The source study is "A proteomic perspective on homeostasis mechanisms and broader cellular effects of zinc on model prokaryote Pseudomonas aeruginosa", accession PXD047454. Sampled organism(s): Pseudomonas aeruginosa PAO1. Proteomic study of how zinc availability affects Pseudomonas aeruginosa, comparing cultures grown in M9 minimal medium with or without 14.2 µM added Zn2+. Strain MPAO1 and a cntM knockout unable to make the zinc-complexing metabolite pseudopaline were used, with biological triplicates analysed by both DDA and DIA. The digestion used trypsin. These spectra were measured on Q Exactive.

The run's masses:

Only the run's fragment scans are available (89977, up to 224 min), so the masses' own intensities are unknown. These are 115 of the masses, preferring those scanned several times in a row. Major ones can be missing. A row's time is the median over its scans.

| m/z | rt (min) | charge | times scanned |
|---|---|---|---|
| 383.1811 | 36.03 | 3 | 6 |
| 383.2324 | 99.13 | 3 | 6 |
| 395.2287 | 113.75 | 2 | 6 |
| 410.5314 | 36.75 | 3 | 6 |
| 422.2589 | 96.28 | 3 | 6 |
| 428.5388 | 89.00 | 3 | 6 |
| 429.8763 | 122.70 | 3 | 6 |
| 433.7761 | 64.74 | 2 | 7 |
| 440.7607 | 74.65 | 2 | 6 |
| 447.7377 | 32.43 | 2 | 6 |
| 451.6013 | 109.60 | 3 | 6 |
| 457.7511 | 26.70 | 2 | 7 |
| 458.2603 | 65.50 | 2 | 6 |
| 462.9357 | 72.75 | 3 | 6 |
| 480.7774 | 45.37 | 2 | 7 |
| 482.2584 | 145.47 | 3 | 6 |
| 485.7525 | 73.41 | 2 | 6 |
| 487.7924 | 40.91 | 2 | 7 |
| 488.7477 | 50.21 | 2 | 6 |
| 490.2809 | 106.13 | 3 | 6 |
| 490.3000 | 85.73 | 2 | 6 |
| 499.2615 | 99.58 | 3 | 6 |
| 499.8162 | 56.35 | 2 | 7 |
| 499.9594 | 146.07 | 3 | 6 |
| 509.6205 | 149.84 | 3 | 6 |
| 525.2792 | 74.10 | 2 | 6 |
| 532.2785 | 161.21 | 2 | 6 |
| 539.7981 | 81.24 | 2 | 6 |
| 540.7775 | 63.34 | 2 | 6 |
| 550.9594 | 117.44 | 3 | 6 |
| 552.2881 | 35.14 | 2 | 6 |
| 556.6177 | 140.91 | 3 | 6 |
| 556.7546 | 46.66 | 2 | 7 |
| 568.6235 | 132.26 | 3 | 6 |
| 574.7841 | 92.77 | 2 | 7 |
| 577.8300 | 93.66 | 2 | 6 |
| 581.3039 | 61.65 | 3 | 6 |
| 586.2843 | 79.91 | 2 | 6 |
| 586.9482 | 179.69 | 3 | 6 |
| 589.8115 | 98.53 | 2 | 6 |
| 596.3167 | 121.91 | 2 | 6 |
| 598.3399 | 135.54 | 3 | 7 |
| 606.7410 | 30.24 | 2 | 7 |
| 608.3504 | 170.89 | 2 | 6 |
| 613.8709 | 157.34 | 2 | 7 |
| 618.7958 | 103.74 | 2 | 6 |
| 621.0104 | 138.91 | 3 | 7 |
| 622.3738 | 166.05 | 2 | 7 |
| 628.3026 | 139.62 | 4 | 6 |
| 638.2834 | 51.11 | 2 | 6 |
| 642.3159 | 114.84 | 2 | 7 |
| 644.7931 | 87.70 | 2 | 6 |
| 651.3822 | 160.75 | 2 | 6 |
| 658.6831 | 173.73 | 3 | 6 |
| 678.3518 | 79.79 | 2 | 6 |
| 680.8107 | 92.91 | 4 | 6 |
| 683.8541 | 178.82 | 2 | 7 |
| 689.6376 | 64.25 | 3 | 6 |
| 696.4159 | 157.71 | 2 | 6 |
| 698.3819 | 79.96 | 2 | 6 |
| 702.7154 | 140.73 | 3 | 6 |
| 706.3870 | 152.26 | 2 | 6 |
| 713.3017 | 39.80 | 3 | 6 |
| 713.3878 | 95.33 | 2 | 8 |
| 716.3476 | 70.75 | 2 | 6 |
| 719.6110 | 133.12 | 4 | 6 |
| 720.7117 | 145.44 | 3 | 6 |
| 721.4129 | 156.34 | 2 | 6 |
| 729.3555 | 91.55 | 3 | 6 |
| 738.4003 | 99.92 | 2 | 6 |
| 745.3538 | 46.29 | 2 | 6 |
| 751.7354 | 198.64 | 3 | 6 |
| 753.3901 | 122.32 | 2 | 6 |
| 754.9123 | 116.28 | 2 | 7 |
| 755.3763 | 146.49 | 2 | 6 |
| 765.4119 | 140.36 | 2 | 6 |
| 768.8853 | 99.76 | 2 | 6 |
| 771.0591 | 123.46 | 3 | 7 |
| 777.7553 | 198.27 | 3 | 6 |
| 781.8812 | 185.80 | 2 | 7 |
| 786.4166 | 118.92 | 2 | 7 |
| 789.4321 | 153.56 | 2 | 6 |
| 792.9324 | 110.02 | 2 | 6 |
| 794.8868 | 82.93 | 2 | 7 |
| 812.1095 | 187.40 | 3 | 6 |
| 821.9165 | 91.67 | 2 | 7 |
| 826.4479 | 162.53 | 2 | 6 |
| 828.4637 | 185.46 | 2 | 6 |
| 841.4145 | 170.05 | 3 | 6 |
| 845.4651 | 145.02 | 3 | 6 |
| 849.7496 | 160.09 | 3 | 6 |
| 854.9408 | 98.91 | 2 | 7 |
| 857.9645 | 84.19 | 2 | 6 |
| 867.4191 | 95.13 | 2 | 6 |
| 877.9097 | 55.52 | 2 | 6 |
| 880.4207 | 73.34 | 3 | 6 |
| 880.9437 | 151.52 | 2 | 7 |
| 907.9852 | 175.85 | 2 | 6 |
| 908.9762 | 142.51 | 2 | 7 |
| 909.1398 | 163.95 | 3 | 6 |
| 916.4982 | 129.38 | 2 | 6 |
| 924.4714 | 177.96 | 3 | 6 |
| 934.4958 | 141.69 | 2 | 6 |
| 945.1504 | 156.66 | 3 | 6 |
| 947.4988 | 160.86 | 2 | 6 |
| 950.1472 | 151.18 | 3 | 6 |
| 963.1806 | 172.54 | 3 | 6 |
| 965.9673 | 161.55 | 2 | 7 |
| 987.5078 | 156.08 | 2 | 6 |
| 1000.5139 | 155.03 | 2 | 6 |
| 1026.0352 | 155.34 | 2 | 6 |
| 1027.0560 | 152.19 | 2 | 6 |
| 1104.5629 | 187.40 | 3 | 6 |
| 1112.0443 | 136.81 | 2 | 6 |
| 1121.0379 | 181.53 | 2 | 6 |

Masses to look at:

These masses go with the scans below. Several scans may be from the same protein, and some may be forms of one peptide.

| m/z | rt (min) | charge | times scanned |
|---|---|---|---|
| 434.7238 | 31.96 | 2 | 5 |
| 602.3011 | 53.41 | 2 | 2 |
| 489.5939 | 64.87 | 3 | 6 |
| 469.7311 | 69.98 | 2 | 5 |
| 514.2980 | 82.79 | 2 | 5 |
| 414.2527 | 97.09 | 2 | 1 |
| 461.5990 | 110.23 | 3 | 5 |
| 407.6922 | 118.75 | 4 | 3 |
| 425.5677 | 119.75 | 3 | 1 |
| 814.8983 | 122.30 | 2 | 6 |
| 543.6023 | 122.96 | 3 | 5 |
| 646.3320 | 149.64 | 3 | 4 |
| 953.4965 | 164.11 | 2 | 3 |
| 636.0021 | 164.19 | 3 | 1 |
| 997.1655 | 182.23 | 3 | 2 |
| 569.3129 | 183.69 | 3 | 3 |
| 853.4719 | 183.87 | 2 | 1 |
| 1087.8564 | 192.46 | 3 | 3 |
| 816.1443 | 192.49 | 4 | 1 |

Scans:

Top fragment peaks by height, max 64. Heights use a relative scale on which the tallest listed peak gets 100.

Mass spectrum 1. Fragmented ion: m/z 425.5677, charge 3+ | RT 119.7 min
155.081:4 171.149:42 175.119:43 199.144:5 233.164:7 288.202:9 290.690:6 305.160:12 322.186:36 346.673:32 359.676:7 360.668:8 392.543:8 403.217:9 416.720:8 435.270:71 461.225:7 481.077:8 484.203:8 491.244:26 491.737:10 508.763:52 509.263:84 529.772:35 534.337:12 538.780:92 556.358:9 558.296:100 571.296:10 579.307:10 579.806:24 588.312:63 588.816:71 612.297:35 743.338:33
Candidate peptides: no reliable match

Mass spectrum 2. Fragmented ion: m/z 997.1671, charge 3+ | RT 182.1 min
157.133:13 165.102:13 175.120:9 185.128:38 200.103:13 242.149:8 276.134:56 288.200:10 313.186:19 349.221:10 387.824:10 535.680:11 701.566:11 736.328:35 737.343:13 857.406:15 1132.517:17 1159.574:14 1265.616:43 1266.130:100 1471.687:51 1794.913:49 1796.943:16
Candidate peptides: {"LAFQPDALSDHPILPIEAC(cam)ESAYYLR": "probable, 90%"}
Fragment matches:
- 276.13: internal FQ
- 1471.69: y12
- 1794.91: y15
- 1265.62: y22^2
- 185.13: b2
- 1132.52: y9
- 1159.57: y20^2
- 157.13: a2
- 288.20: y2
- 175.12: y1

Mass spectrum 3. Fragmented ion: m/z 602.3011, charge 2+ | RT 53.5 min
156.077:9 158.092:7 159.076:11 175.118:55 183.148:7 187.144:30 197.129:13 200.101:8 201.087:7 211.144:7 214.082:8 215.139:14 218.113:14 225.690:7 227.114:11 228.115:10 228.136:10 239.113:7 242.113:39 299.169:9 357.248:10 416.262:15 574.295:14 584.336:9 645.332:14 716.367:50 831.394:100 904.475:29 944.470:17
Candidate peptides: {"ASTLDANDQLR": "confident, 99%"}
Fragment matches:
- 831.39: y7
- 175.12: y1
- 716.37: y6
- 242.11: b3-H2O
- 187.14: internal TL-CO
- 944.47: y8
- 416.26: y3
- 645.33: y5
- 215.14: internal TL
- 197.13: internal TL-H2O
- 159.08: b2
- 158.09: y1-NH3

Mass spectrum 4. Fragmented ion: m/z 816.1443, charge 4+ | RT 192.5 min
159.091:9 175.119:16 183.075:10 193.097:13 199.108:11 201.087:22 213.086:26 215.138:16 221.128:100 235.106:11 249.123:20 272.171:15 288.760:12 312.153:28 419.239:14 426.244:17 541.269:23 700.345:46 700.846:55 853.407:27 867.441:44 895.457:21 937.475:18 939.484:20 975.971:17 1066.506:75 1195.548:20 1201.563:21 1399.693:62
Candidate peptides: {"TFPDVLAEAQALGYAEADPTFDVEGIDAAHK": "possible, 60%"}
Fragment matches:
- 221.13: a2
- 1399.69: y13
- 700.85: y13^2+i
- 700.35: y13^2
- 312.15: internal PDV
- 541.27: y5
- 1201.56: y11
- 249.12: b2
- 939.48: y9
- 426.24: y4
Probably co-isolated: ALHTSDEVLNDAIEANFWFPR (3+, m/z 815.73): y1 175.12, y2 272.17, y3 419.24, b8 853.41, y8 1066.51, b11 1195.55

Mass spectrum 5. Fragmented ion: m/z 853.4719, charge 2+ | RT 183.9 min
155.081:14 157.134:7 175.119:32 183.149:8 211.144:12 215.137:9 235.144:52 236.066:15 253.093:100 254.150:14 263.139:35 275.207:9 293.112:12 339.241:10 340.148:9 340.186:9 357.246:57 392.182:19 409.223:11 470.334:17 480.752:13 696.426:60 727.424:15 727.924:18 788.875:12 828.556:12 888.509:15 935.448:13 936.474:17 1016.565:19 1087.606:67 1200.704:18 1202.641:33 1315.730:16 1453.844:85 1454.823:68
Candidate peptides: {"DHPGVLAQVATILSER": "probable, 90%"}
Fragment matches:
- 253.09: b2
- 1453.84: y14
- 1087.61: y10
- 1202.64: b12
- 175.12: y1
- 1016.57: y9
- 727.92: y14^2+i
- 1200.70: y11
- 1315.73: b13
- 888.51: y8
- 727.42: y14^2
- 254.15: internal PGV
- 155.08: internal PG
- 215.14: internal TI

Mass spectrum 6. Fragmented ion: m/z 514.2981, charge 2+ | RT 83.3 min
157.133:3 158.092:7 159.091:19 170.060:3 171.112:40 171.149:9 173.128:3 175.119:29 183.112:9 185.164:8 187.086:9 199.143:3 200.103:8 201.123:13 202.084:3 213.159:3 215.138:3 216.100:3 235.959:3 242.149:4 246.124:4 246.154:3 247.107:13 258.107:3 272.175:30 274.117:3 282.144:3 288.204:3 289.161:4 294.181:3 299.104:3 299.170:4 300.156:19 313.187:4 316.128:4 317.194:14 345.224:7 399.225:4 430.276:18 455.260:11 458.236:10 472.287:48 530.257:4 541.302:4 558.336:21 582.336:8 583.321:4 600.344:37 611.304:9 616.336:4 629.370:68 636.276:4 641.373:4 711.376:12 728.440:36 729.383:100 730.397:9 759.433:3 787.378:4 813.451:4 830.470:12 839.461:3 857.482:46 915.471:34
Candidate peptides: {"GIEVAQIAAR": "confident, 99%"}
Fragment matches:
- 629.37: y6
- 857.48: y8
- 171.11: b2
- 728.44: y7
- 175.12: y1
- 558.34: y5
- 300.16: b3
- 430.28: y4
- 317.19: y3
- 158.09: y1-NH3
- 299.17: internal VAQ
- 541.30: y5-NH3
- 399.23: b4
- 313.19: internal AQI
- 839.46: y8-H2O
- 282.14: b3-H2O
- 246.15: y2
Probably co-isolated: IWEQPLSR (2+, m/z 514.78): y4 472.29, y5 600.34, y6 729.38, y7 915.47

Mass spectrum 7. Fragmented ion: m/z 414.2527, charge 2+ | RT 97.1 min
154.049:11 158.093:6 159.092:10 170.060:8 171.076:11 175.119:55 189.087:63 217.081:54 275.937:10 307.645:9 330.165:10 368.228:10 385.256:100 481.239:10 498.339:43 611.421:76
Candidate peptides: {"SELLPLR": "confident, 99%"}
Fragment matches:
- 385.26: y3
- 611.42: y5
- 189.09: a2
- 175.12: y1
- 217.08: b2
- 498.34: y4
- 368.23: y3-NH3
- 330.17: b3
- 158.09: y1-NH3

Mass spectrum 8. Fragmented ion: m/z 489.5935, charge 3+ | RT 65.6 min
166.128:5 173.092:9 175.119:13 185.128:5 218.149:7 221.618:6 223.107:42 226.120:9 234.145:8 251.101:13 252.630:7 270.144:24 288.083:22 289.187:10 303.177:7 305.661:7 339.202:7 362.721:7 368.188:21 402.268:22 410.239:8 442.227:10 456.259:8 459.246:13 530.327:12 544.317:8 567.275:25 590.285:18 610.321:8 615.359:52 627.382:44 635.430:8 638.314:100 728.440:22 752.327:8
Candidate peptides: none found

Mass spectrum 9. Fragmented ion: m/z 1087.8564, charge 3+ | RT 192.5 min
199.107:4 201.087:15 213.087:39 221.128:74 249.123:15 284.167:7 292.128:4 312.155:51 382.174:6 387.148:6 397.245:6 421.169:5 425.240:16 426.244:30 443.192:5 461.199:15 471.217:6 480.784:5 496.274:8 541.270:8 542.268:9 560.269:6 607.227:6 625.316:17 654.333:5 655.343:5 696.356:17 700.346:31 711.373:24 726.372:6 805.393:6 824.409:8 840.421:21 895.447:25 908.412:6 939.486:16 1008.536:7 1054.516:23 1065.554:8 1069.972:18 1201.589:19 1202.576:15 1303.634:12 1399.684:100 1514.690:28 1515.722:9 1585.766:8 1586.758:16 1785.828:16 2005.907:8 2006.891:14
Candidate peptides: {"TFPDVLAEAQALGYAEADPTFDVEGIDAAHK": "confident, 99%"}
Fragment matches:
- 1399.68: y13
- 221.13: a2
- 312.16: internal PDV
- 213.09: internal PD
- 700.35: y13^2
- 426.24: y4
- 1514.69: y14
- 711.37: y7
- 1054.52: y10
- 840.42: y8
- 1201.59: y11
- 625.32: internal PDVLAE
- 1785.83: y17
- 425.24: internal PDVL
- 939.49: y9
- 201.09: internal AE
- 249.12: b2
- 461.20: b4
- 542.27: b5-H2O
- 496.27: internal PDVLA
- 541.27: y5
- 2005.91: y19
- 1585.77: y15
- 284.17: y2
- 560.27: b5
- 726.37: b7-H2O
- 387.15: internal AEAD
- 421.17: internal GYAE
- 655.34: b6-H2O
- 443.19: b4-H2O
- 292.13: internal GYA
- 199.11: internal PT

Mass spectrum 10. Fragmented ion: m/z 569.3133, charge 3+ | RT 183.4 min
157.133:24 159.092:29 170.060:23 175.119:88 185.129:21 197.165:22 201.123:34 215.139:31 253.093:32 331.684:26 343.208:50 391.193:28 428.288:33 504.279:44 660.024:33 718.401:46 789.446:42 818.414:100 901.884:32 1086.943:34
Candidate peptides: {"DHPGVLAQVATILSER": "probable, 90%"}
Fragment matches:
- 818.41: b8
- 175.12: y1
- 504.28: y4
- 789.45: y7
- 201.12: internal LS
- 253.09: b2
- 215.14: internal TI
- 391.19: y3
- 157.13: internal LA-CO
- 185.13: internal LA

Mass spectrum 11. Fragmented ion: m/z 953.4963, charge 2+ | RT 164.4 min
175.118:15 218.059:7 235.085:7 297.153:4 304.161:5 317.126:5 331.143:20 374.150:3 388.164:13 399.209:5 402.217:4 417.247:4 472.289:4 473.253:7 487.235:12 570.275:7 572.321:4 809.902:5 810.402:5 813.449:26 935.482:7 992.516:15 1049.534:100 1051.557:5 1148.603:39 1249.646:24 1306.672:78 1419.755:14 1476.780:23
Candidate peptides: {"VGIC(cam)GLGTVGGGTFNVLER": "confident, 98%"}
Fragment matches:
- 1049.53: y10
- 1306.67: y13
- 1148.60: y11
- 1249.65: y12
- 1476.78: y15
- 331.14: internal GIC(cam)
- 992.52: y9
- 175.12: y1
- 1419.76: y14
- 388.16: internal GIC(cam)G
- 487.24: b5
- 218.06: internal C(cam)G
- 810.40: y16-NH3^2
- 809.90: y16-H2O^2
- 304.16: y2
- 417.25: y3

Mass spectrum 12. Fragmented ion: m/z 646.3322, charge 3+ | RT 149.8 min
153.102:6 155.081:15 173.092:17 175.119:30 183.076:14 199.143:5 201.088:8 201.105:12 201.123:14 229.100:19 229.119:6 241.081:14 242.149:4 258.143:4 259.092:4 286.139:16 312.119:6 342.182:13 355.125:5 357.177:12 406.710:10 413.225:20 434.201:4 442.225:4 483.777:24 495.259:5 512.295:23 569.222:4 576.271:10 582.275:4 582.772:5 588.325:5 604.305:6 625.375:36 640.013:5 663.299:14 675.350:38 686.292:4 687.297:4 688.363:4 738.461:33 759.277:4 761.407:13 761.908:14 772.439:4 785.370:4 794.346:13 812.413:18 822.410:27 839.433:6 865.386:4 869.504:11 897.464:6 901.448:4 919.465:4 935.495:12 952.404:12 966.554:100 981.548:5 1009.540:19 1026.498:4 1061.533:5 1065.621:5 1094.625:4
Candidate peptides: {"EAEEQDGLVPMILVTHR": "confident, 99%"}
Fragment matches:
- 966.55: y8
- 625.38: y5
- 738.46: y6
- 175.12: y1
- 483.78: y8^2
- 512.30: y4
- 413.23: y3
- 229.10: internal PM
- 173.09: a2
- 286.14: internal DGL
- 183.08: b2-H2O
- 201.12: internal VT
- 241.08: internal EE-H2O
- 342.18: internal PMI
- 201.11: internal PM-CO
- 869.50: y7
- 201.09: b2
- 312.12: b3-H2O
- 1065.62: y9
- 259.09: internal EE
- 569.22: b5-H2O
- 759.28: b7

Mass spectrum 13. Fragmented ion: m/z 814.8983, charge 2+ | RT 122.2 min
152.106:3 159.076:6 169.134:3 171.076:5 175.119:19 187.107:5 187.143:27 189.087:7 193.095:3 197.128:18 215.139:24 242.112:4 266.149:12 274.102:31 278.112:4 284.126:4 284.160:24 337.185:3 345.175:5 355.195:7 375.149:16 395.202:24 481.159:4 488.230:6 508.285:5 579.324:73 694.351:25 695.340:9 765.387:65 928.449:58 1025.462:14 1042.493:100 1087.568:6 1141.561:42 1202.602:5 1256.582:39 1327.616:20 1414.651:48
Candidate peptides: {"LTSADVNYADALGYR": "confident, 99%"}
Fragment matches:
- 1042.49: y9
- 579.32: y5
- 765.39: y7
- 928.45: y8
- 1414.65: y13
- 1141.56: y10
- 1256.58: y11
- 274.10: internal SAD
- 187.14: a2
- 694.35: y6
- 215.14: b2
- 284.16: b3-H2O
- 395.20: y3
- 1327.62: y12
- 175.12: y1
- 197.13: b2-H2O
- 375.15: internal TSAD
- 1025.46: y9-NH3
- 189.09: internal TS
- 355.20: b4-H2O
- 488.23: b5
- 159.08: internal SA
- 171.08: internal TS-H2O
- 508.29: y4
- 278.11: internal NY

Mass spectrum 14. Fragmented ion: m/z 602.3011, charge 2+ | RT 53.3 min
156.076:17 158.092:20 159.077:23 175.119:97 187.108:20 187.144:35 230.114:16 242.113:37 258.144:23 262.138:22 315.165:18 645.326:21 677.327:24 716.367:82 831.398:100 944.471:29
Same precursor as scan 3 and at about the same time. The peaks in common include scan 3's b2, y1, y5, y6, y7 and y8.
Candidate peptides: {"ASTLDANDQLR": "confident, 99%"}
Fragment matches:
- 831.40: y7
- 175.12: y1
- 716.37: y6
- 242.11: b3-H2O
- 944.47: y8
- 159.08: b2
- 645.33: y5
- 158.09: y1-NH3

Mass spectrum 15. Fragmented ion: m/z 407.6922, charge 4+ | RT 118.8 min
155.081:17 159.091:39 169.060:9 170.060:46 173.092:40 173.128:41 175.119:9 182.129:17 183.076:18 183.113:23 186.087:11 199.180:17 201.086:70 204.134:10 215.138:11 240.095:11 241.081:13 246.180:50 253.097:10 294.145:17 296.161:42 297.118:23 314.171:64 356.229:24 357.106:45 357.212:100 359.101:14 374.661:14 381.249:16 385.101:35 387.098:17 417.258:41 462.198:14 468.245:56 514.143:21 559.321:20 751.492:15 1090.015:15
Candidate peptides: unidentified

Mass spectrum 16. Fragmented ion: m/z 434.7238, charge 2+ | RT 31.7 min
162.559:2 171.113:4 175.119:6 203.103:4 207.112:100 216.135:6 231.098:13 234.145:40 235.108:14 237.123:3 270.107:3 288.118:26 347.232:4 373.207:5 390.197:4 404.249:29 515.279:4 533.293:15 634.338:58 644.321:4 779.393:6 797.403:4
Candidate peptides: {"AYTEGISK": "confident, 99%"}
Fragment matches:
- 207.11: a2
- 634.34: y6
- 234.15: y2
- 404.25: y4
- 288.12: internal TEG
- 533.29: y5
- 235.11: b2
- 231.10: internal TE
- 779.39: y7-H2O
- 216.14: y2-H2O
- 797.40: y7
- 515.28: y5-H2O
- 347.23: y3
- 203.10: internal TE-CO
- 171.11: internal GI
- 390.20: y7-H2O^2
- 270.11: internal TEG-H2O

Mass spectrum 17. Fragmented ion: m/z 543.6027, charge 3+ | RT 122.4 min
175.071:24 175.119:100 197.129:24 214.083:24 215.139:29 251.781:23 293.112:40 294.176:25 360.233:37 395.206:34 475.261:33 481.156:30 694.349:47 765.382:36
The same neutral mass as scan 13, at another charge and at about the same time. Shared peaks include that scan's b2, y1, y3, y6 and y7.
Candidate peptides: {"LTSADVNYADALGYR": "probable, 90%"}
Fragment matches:
- 175.12: y1
- 694.35: y6
- 765.38: y7
- 395.21: y3
- 215.14: b2
- 197.13: b2-H2O

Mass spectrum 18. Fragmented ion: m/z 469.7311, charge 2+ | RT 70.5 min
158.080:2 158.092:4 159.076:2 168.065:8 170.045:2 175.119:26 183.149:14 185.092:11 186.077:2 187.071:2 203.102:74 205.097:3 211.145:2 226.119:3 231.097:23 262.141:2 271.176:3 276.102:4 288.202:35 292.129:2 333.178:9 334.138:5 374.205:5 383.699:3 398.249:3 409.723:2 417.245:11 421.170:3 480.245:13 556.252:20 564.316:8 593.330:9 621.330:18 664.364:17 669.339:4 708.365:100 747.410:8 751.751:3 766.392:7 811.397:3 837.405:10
Candidate peptides: {"TESGFELR": "confident, 99%"}
Fragment matches:
- 708.37: y6
- 203.10: a2
- 288.20: y2
- 175.12: y1
- 231.10: b2
- 621.33: y5
- 417.25: y3
- 837.41: y7
- 564.32: y4
- 334.14: internal GFE
- 158.09: y1-NH3
- 421.17: internal ESGF
- 271.18: y2-NH3
- 205.10: internal GF
- 292.13: internal SGF
Probably co-isolated: GAM(ox)ALFGEK (2+, m/z 470.23): b3 276.10, y3 333.18, y4 480.25, y5 593.33, y6 664.36, y7 811.40

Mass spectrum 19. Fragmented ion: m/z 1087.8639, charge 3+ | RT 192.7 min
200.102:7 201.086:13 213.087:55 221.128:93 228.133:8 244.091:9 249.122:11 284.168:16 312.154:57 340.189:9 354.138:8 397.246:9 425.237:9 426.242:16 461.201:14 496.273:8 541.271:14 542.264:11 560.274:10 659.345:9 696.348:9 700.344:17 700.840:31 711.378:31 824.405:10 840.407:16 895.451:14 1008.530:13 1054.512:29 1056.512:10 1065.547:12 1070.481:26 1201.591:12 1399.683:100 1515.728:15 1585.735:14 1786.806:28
Same precursor as scan 9 and at about the same time. Recurring here: that scan's y5, y7, y8, y10, y11, y13, y13^2 and y15.
Candidate peptides: {"TFPDVLAEAQALGYAEADPTFDVEGIDAAHK": "probable, 90%"}
Fragment matches:
- 1399.68: y13
- 221.13: a2
- 312.15: internal PDV
- 213.09: internal PD
- 711.38: y7
- 1054.51: y10
- 700.34: y13^2
- 840.41: y8
- 426.24: y4
- 284.17: y2
- 461.20: b4
- 1585.74: y15
- 541.27: y5
- 201.09: internal AE
- 1201.59: y11
- 249.12: b2
- 542.26: b5-H2O
- 560.27: b5
- 425.24: internal PDVL
- 496.27: internal PDVLA
- 200.10: internal AQ

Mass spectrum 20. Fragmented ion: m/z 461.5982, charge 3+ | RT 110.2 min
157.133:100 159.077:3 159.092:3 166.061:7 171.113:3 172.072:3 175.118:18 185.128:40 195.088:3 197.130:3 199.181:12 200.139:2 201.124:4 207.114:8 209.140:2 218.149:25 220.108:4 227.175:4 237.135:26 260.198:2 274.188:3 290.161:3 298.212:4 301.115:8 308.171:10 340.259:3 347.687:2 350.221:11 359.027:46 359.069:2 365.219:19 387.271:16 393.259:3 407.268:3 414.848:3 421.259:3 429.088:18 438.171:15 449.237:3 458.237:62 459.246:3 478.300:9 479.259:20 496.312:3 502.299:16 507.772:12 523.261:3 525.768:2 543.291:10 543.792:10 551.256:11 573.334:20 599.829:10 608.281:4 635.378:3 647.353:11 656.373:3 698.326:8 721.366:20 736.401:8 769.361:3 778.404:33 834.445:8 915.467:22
Candidate peptides: {"ALIAVHGNEIFAK": "confident, 99%"}
Fragment matches:
- 157.13: a2
- 458.24: y8^2
- 185.13: b2
- 778.40: y7
- 237.14: internal VH
- 218.15: y2
- 915.47: y8
- 365.22: y3
- 438.17: internal HGNE
- 199.18: internal LI-CO
- 507.77: y9^2
- 543.79: y10^2+i
- 599.83: y11^2
- 308.17: internal AVH
- 543.29: y10^2
- 478.30: y4
- 301.12: internal GNE
- 201.12: y2-NH3
- 227.18: internal LI
- 298.21: b3
- 195.09: internal HG
- 171.11: internal AV
- 449.24: y8-H2O^2
- 172.07: internal GN
- 656.37: y12^2
- 200.14: y2-H2O
- 209.14: internal VH-CO

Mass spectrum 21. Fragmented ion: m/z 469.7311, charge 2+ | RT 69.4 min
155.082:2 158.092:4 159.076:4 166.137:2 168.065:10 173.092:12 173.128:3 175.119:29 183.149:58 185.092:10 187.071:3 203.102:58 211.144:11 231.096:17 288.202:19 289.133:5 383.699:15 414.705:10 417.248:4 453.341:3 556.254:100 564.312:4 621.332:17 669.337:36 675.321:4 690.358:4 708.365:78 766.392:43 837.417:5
Same precursor as scan 18. The peaks in common include scan 18's b2, y1, y2, y3, y4, y5 and y6.
Candidate peptides: {"TESGFELR": "confident, 99%"}
Fragment matches:
- 708.37: y6
- 203.10: a2
- 175.12: y1
- 288.20: y2
- 231.10: b2
- 621.33: y5
- 417.25: y3
- 158.09: y1-NH3
- 564.31: y4
- 690.36: y6-H2O

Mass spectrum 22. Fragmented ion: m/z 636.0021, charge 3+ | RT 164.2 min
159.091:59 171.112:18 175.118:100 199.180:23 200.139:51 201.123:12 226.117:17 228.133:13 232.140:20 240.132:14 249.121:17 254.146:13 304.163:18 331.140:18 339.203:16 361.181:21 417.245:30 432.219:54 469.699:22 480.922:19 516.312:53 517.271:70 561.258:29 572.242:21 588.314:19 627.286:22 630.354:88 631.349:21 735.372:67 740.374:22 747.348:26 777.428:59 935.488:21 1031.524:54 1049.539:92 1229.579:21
Same neutral mass as scan 11, in a different charge state and at about the same time. Recurring here: that scan's y1, y2, y3 and y10.
Candidate peptides: {"VGIC(cam)GLGTVGGGTFNVLER": "probable, 90%"}
Fragment matches:
- 175.12: y1
- 1049.54: y10
- 630.35: y5
- 777.43: y6
- 1031.52: y10-H2O
- 516.31: y4
- 417.25: y3
- 740.37: b8-H2O
- 935.49: y8
- 171.11: internal GI
- 304.16: y2
- 249.12: internal TF
- 228.13: internal GLG
- 201.12: internal TV

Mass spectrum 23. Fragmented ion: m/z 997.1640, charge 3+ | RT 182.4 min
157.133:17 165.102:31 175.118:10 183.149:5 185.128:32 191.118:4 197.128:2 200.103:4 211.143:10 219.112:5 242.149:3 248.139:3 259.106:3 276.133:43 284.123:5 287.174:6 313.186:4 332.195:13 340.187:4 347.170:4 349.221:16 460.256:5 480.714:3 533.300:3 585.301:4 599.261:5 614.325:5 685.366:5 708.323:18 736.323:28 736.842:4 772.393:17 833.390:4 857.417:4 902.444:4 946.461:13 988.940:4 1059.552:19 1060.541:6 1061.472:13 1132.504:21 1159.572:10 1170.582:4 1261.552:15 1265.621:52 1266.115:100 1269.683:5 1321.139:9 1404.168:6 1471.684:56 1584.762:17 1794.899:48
The same precursor as scan 2 and at about the same time. Recurring here: scan 2's b2, y1, y9, y12, y15, y20^2 and y22^2.
Candidate peptides: {"LAFQPDALSDHPILPIEAC(cam)ESAYYLR": "confident, 99%"}
Fragment matches:
- 1266.12: y22^2+i
- 1471.68: y12
- 1265.62: y22^2
- 1794.90: y15
- 276.13: internal FQ
- 185.13: b2
- 1132.50: y9
- 157.13: a2
- 1584.76: y13
- 772.39: y6
- 1261.55: y10
- 332.20: b3
- 1061.47: y8
- 211.14: internal PI
- 1159.57: y20^2
- 175.12: y1
- 1321.14: y23-NH3^2
- 599.26: internal PDALSD
- 183.15: internal PI-CO
- 460.26: b4
- 284.12: internal PDA
- 685.37: y5
- 614.33: y4
- 219.11: internal AF
- 340.19: internal PIE
- 347.17: internal AFQ
- 191.12: internal AF-CO
- 248.14: internal FQ-CO

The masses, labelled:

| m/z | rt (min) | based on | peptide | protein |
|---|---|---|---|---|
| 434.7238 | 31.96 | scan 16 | AYTEGISK | hom |
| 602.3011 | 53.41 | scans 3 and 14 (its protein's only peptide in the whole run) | ASTLDANDQLR | Probable Resistance-Nodulation-Cell Division (RND) efflux transporter (Q9I0V6) (rests on one peptide) |
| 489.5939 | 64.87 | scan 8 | not assigned | - |
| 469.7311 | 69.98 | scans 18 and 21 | TESGFELR | hom |
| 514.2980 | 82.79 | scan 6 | GIEVAQIAAR | hom |
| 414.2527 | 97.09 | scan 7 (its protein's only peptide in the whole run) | SELLPLR | morA (rests on one peptide) |
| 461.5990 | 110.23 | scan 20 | ALIAVHGNEIFAK | hom |
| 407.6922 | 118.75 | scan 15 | not assigned | - |
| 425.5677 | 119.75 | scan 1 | not assigned | - |
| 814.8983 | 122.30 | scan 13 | LTSADVNYADALGYR | hom |
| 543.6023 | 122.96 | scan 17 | LTSADVNYADALGYR | hom |
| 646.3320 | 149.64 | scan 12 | EAEEQDGLVPMILVTHR | hom |
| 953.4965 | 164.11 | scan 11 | VGIC(cam)GLGTVGGGTFNVLER | hom |
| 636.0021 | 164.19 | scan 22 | VGIC(cam)GLGTVGGGTFNVLER | hom |
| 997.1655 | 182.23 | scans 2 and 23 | LAFQPDALSDHPILPIEAC(cam)ESAYYLR | hom |
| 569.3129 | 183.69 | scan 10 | DHPGVLAQVATILSER | hom |
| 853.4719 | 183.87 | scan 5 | DHPGVLAQVATILSER | hom |
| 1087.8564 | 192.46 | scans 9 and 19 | TFPDVLAEAQALGYAEADPTFDVEGIDAAHK | hom |
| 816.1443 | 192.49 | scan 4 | TFPDVLAEAQALGYAEADPTFDVEGIDAAHK (uncertain) | hom, if the peptide is right |

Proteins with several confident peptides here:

- Scans 2, 5, 6, 9, 10, 11, 12, 13, 16, 17, 18, 19, 20, 21, 22 and 23: 10 peptides of Homoserine dehydrogenase (hom, P29365). These scans cover residues 6-24, 36-45, 104-116, 173-203, 221-243, 253-260, 330-355, 360-375 and 386-402 of its 434 residues. Scan 4 may belong here too.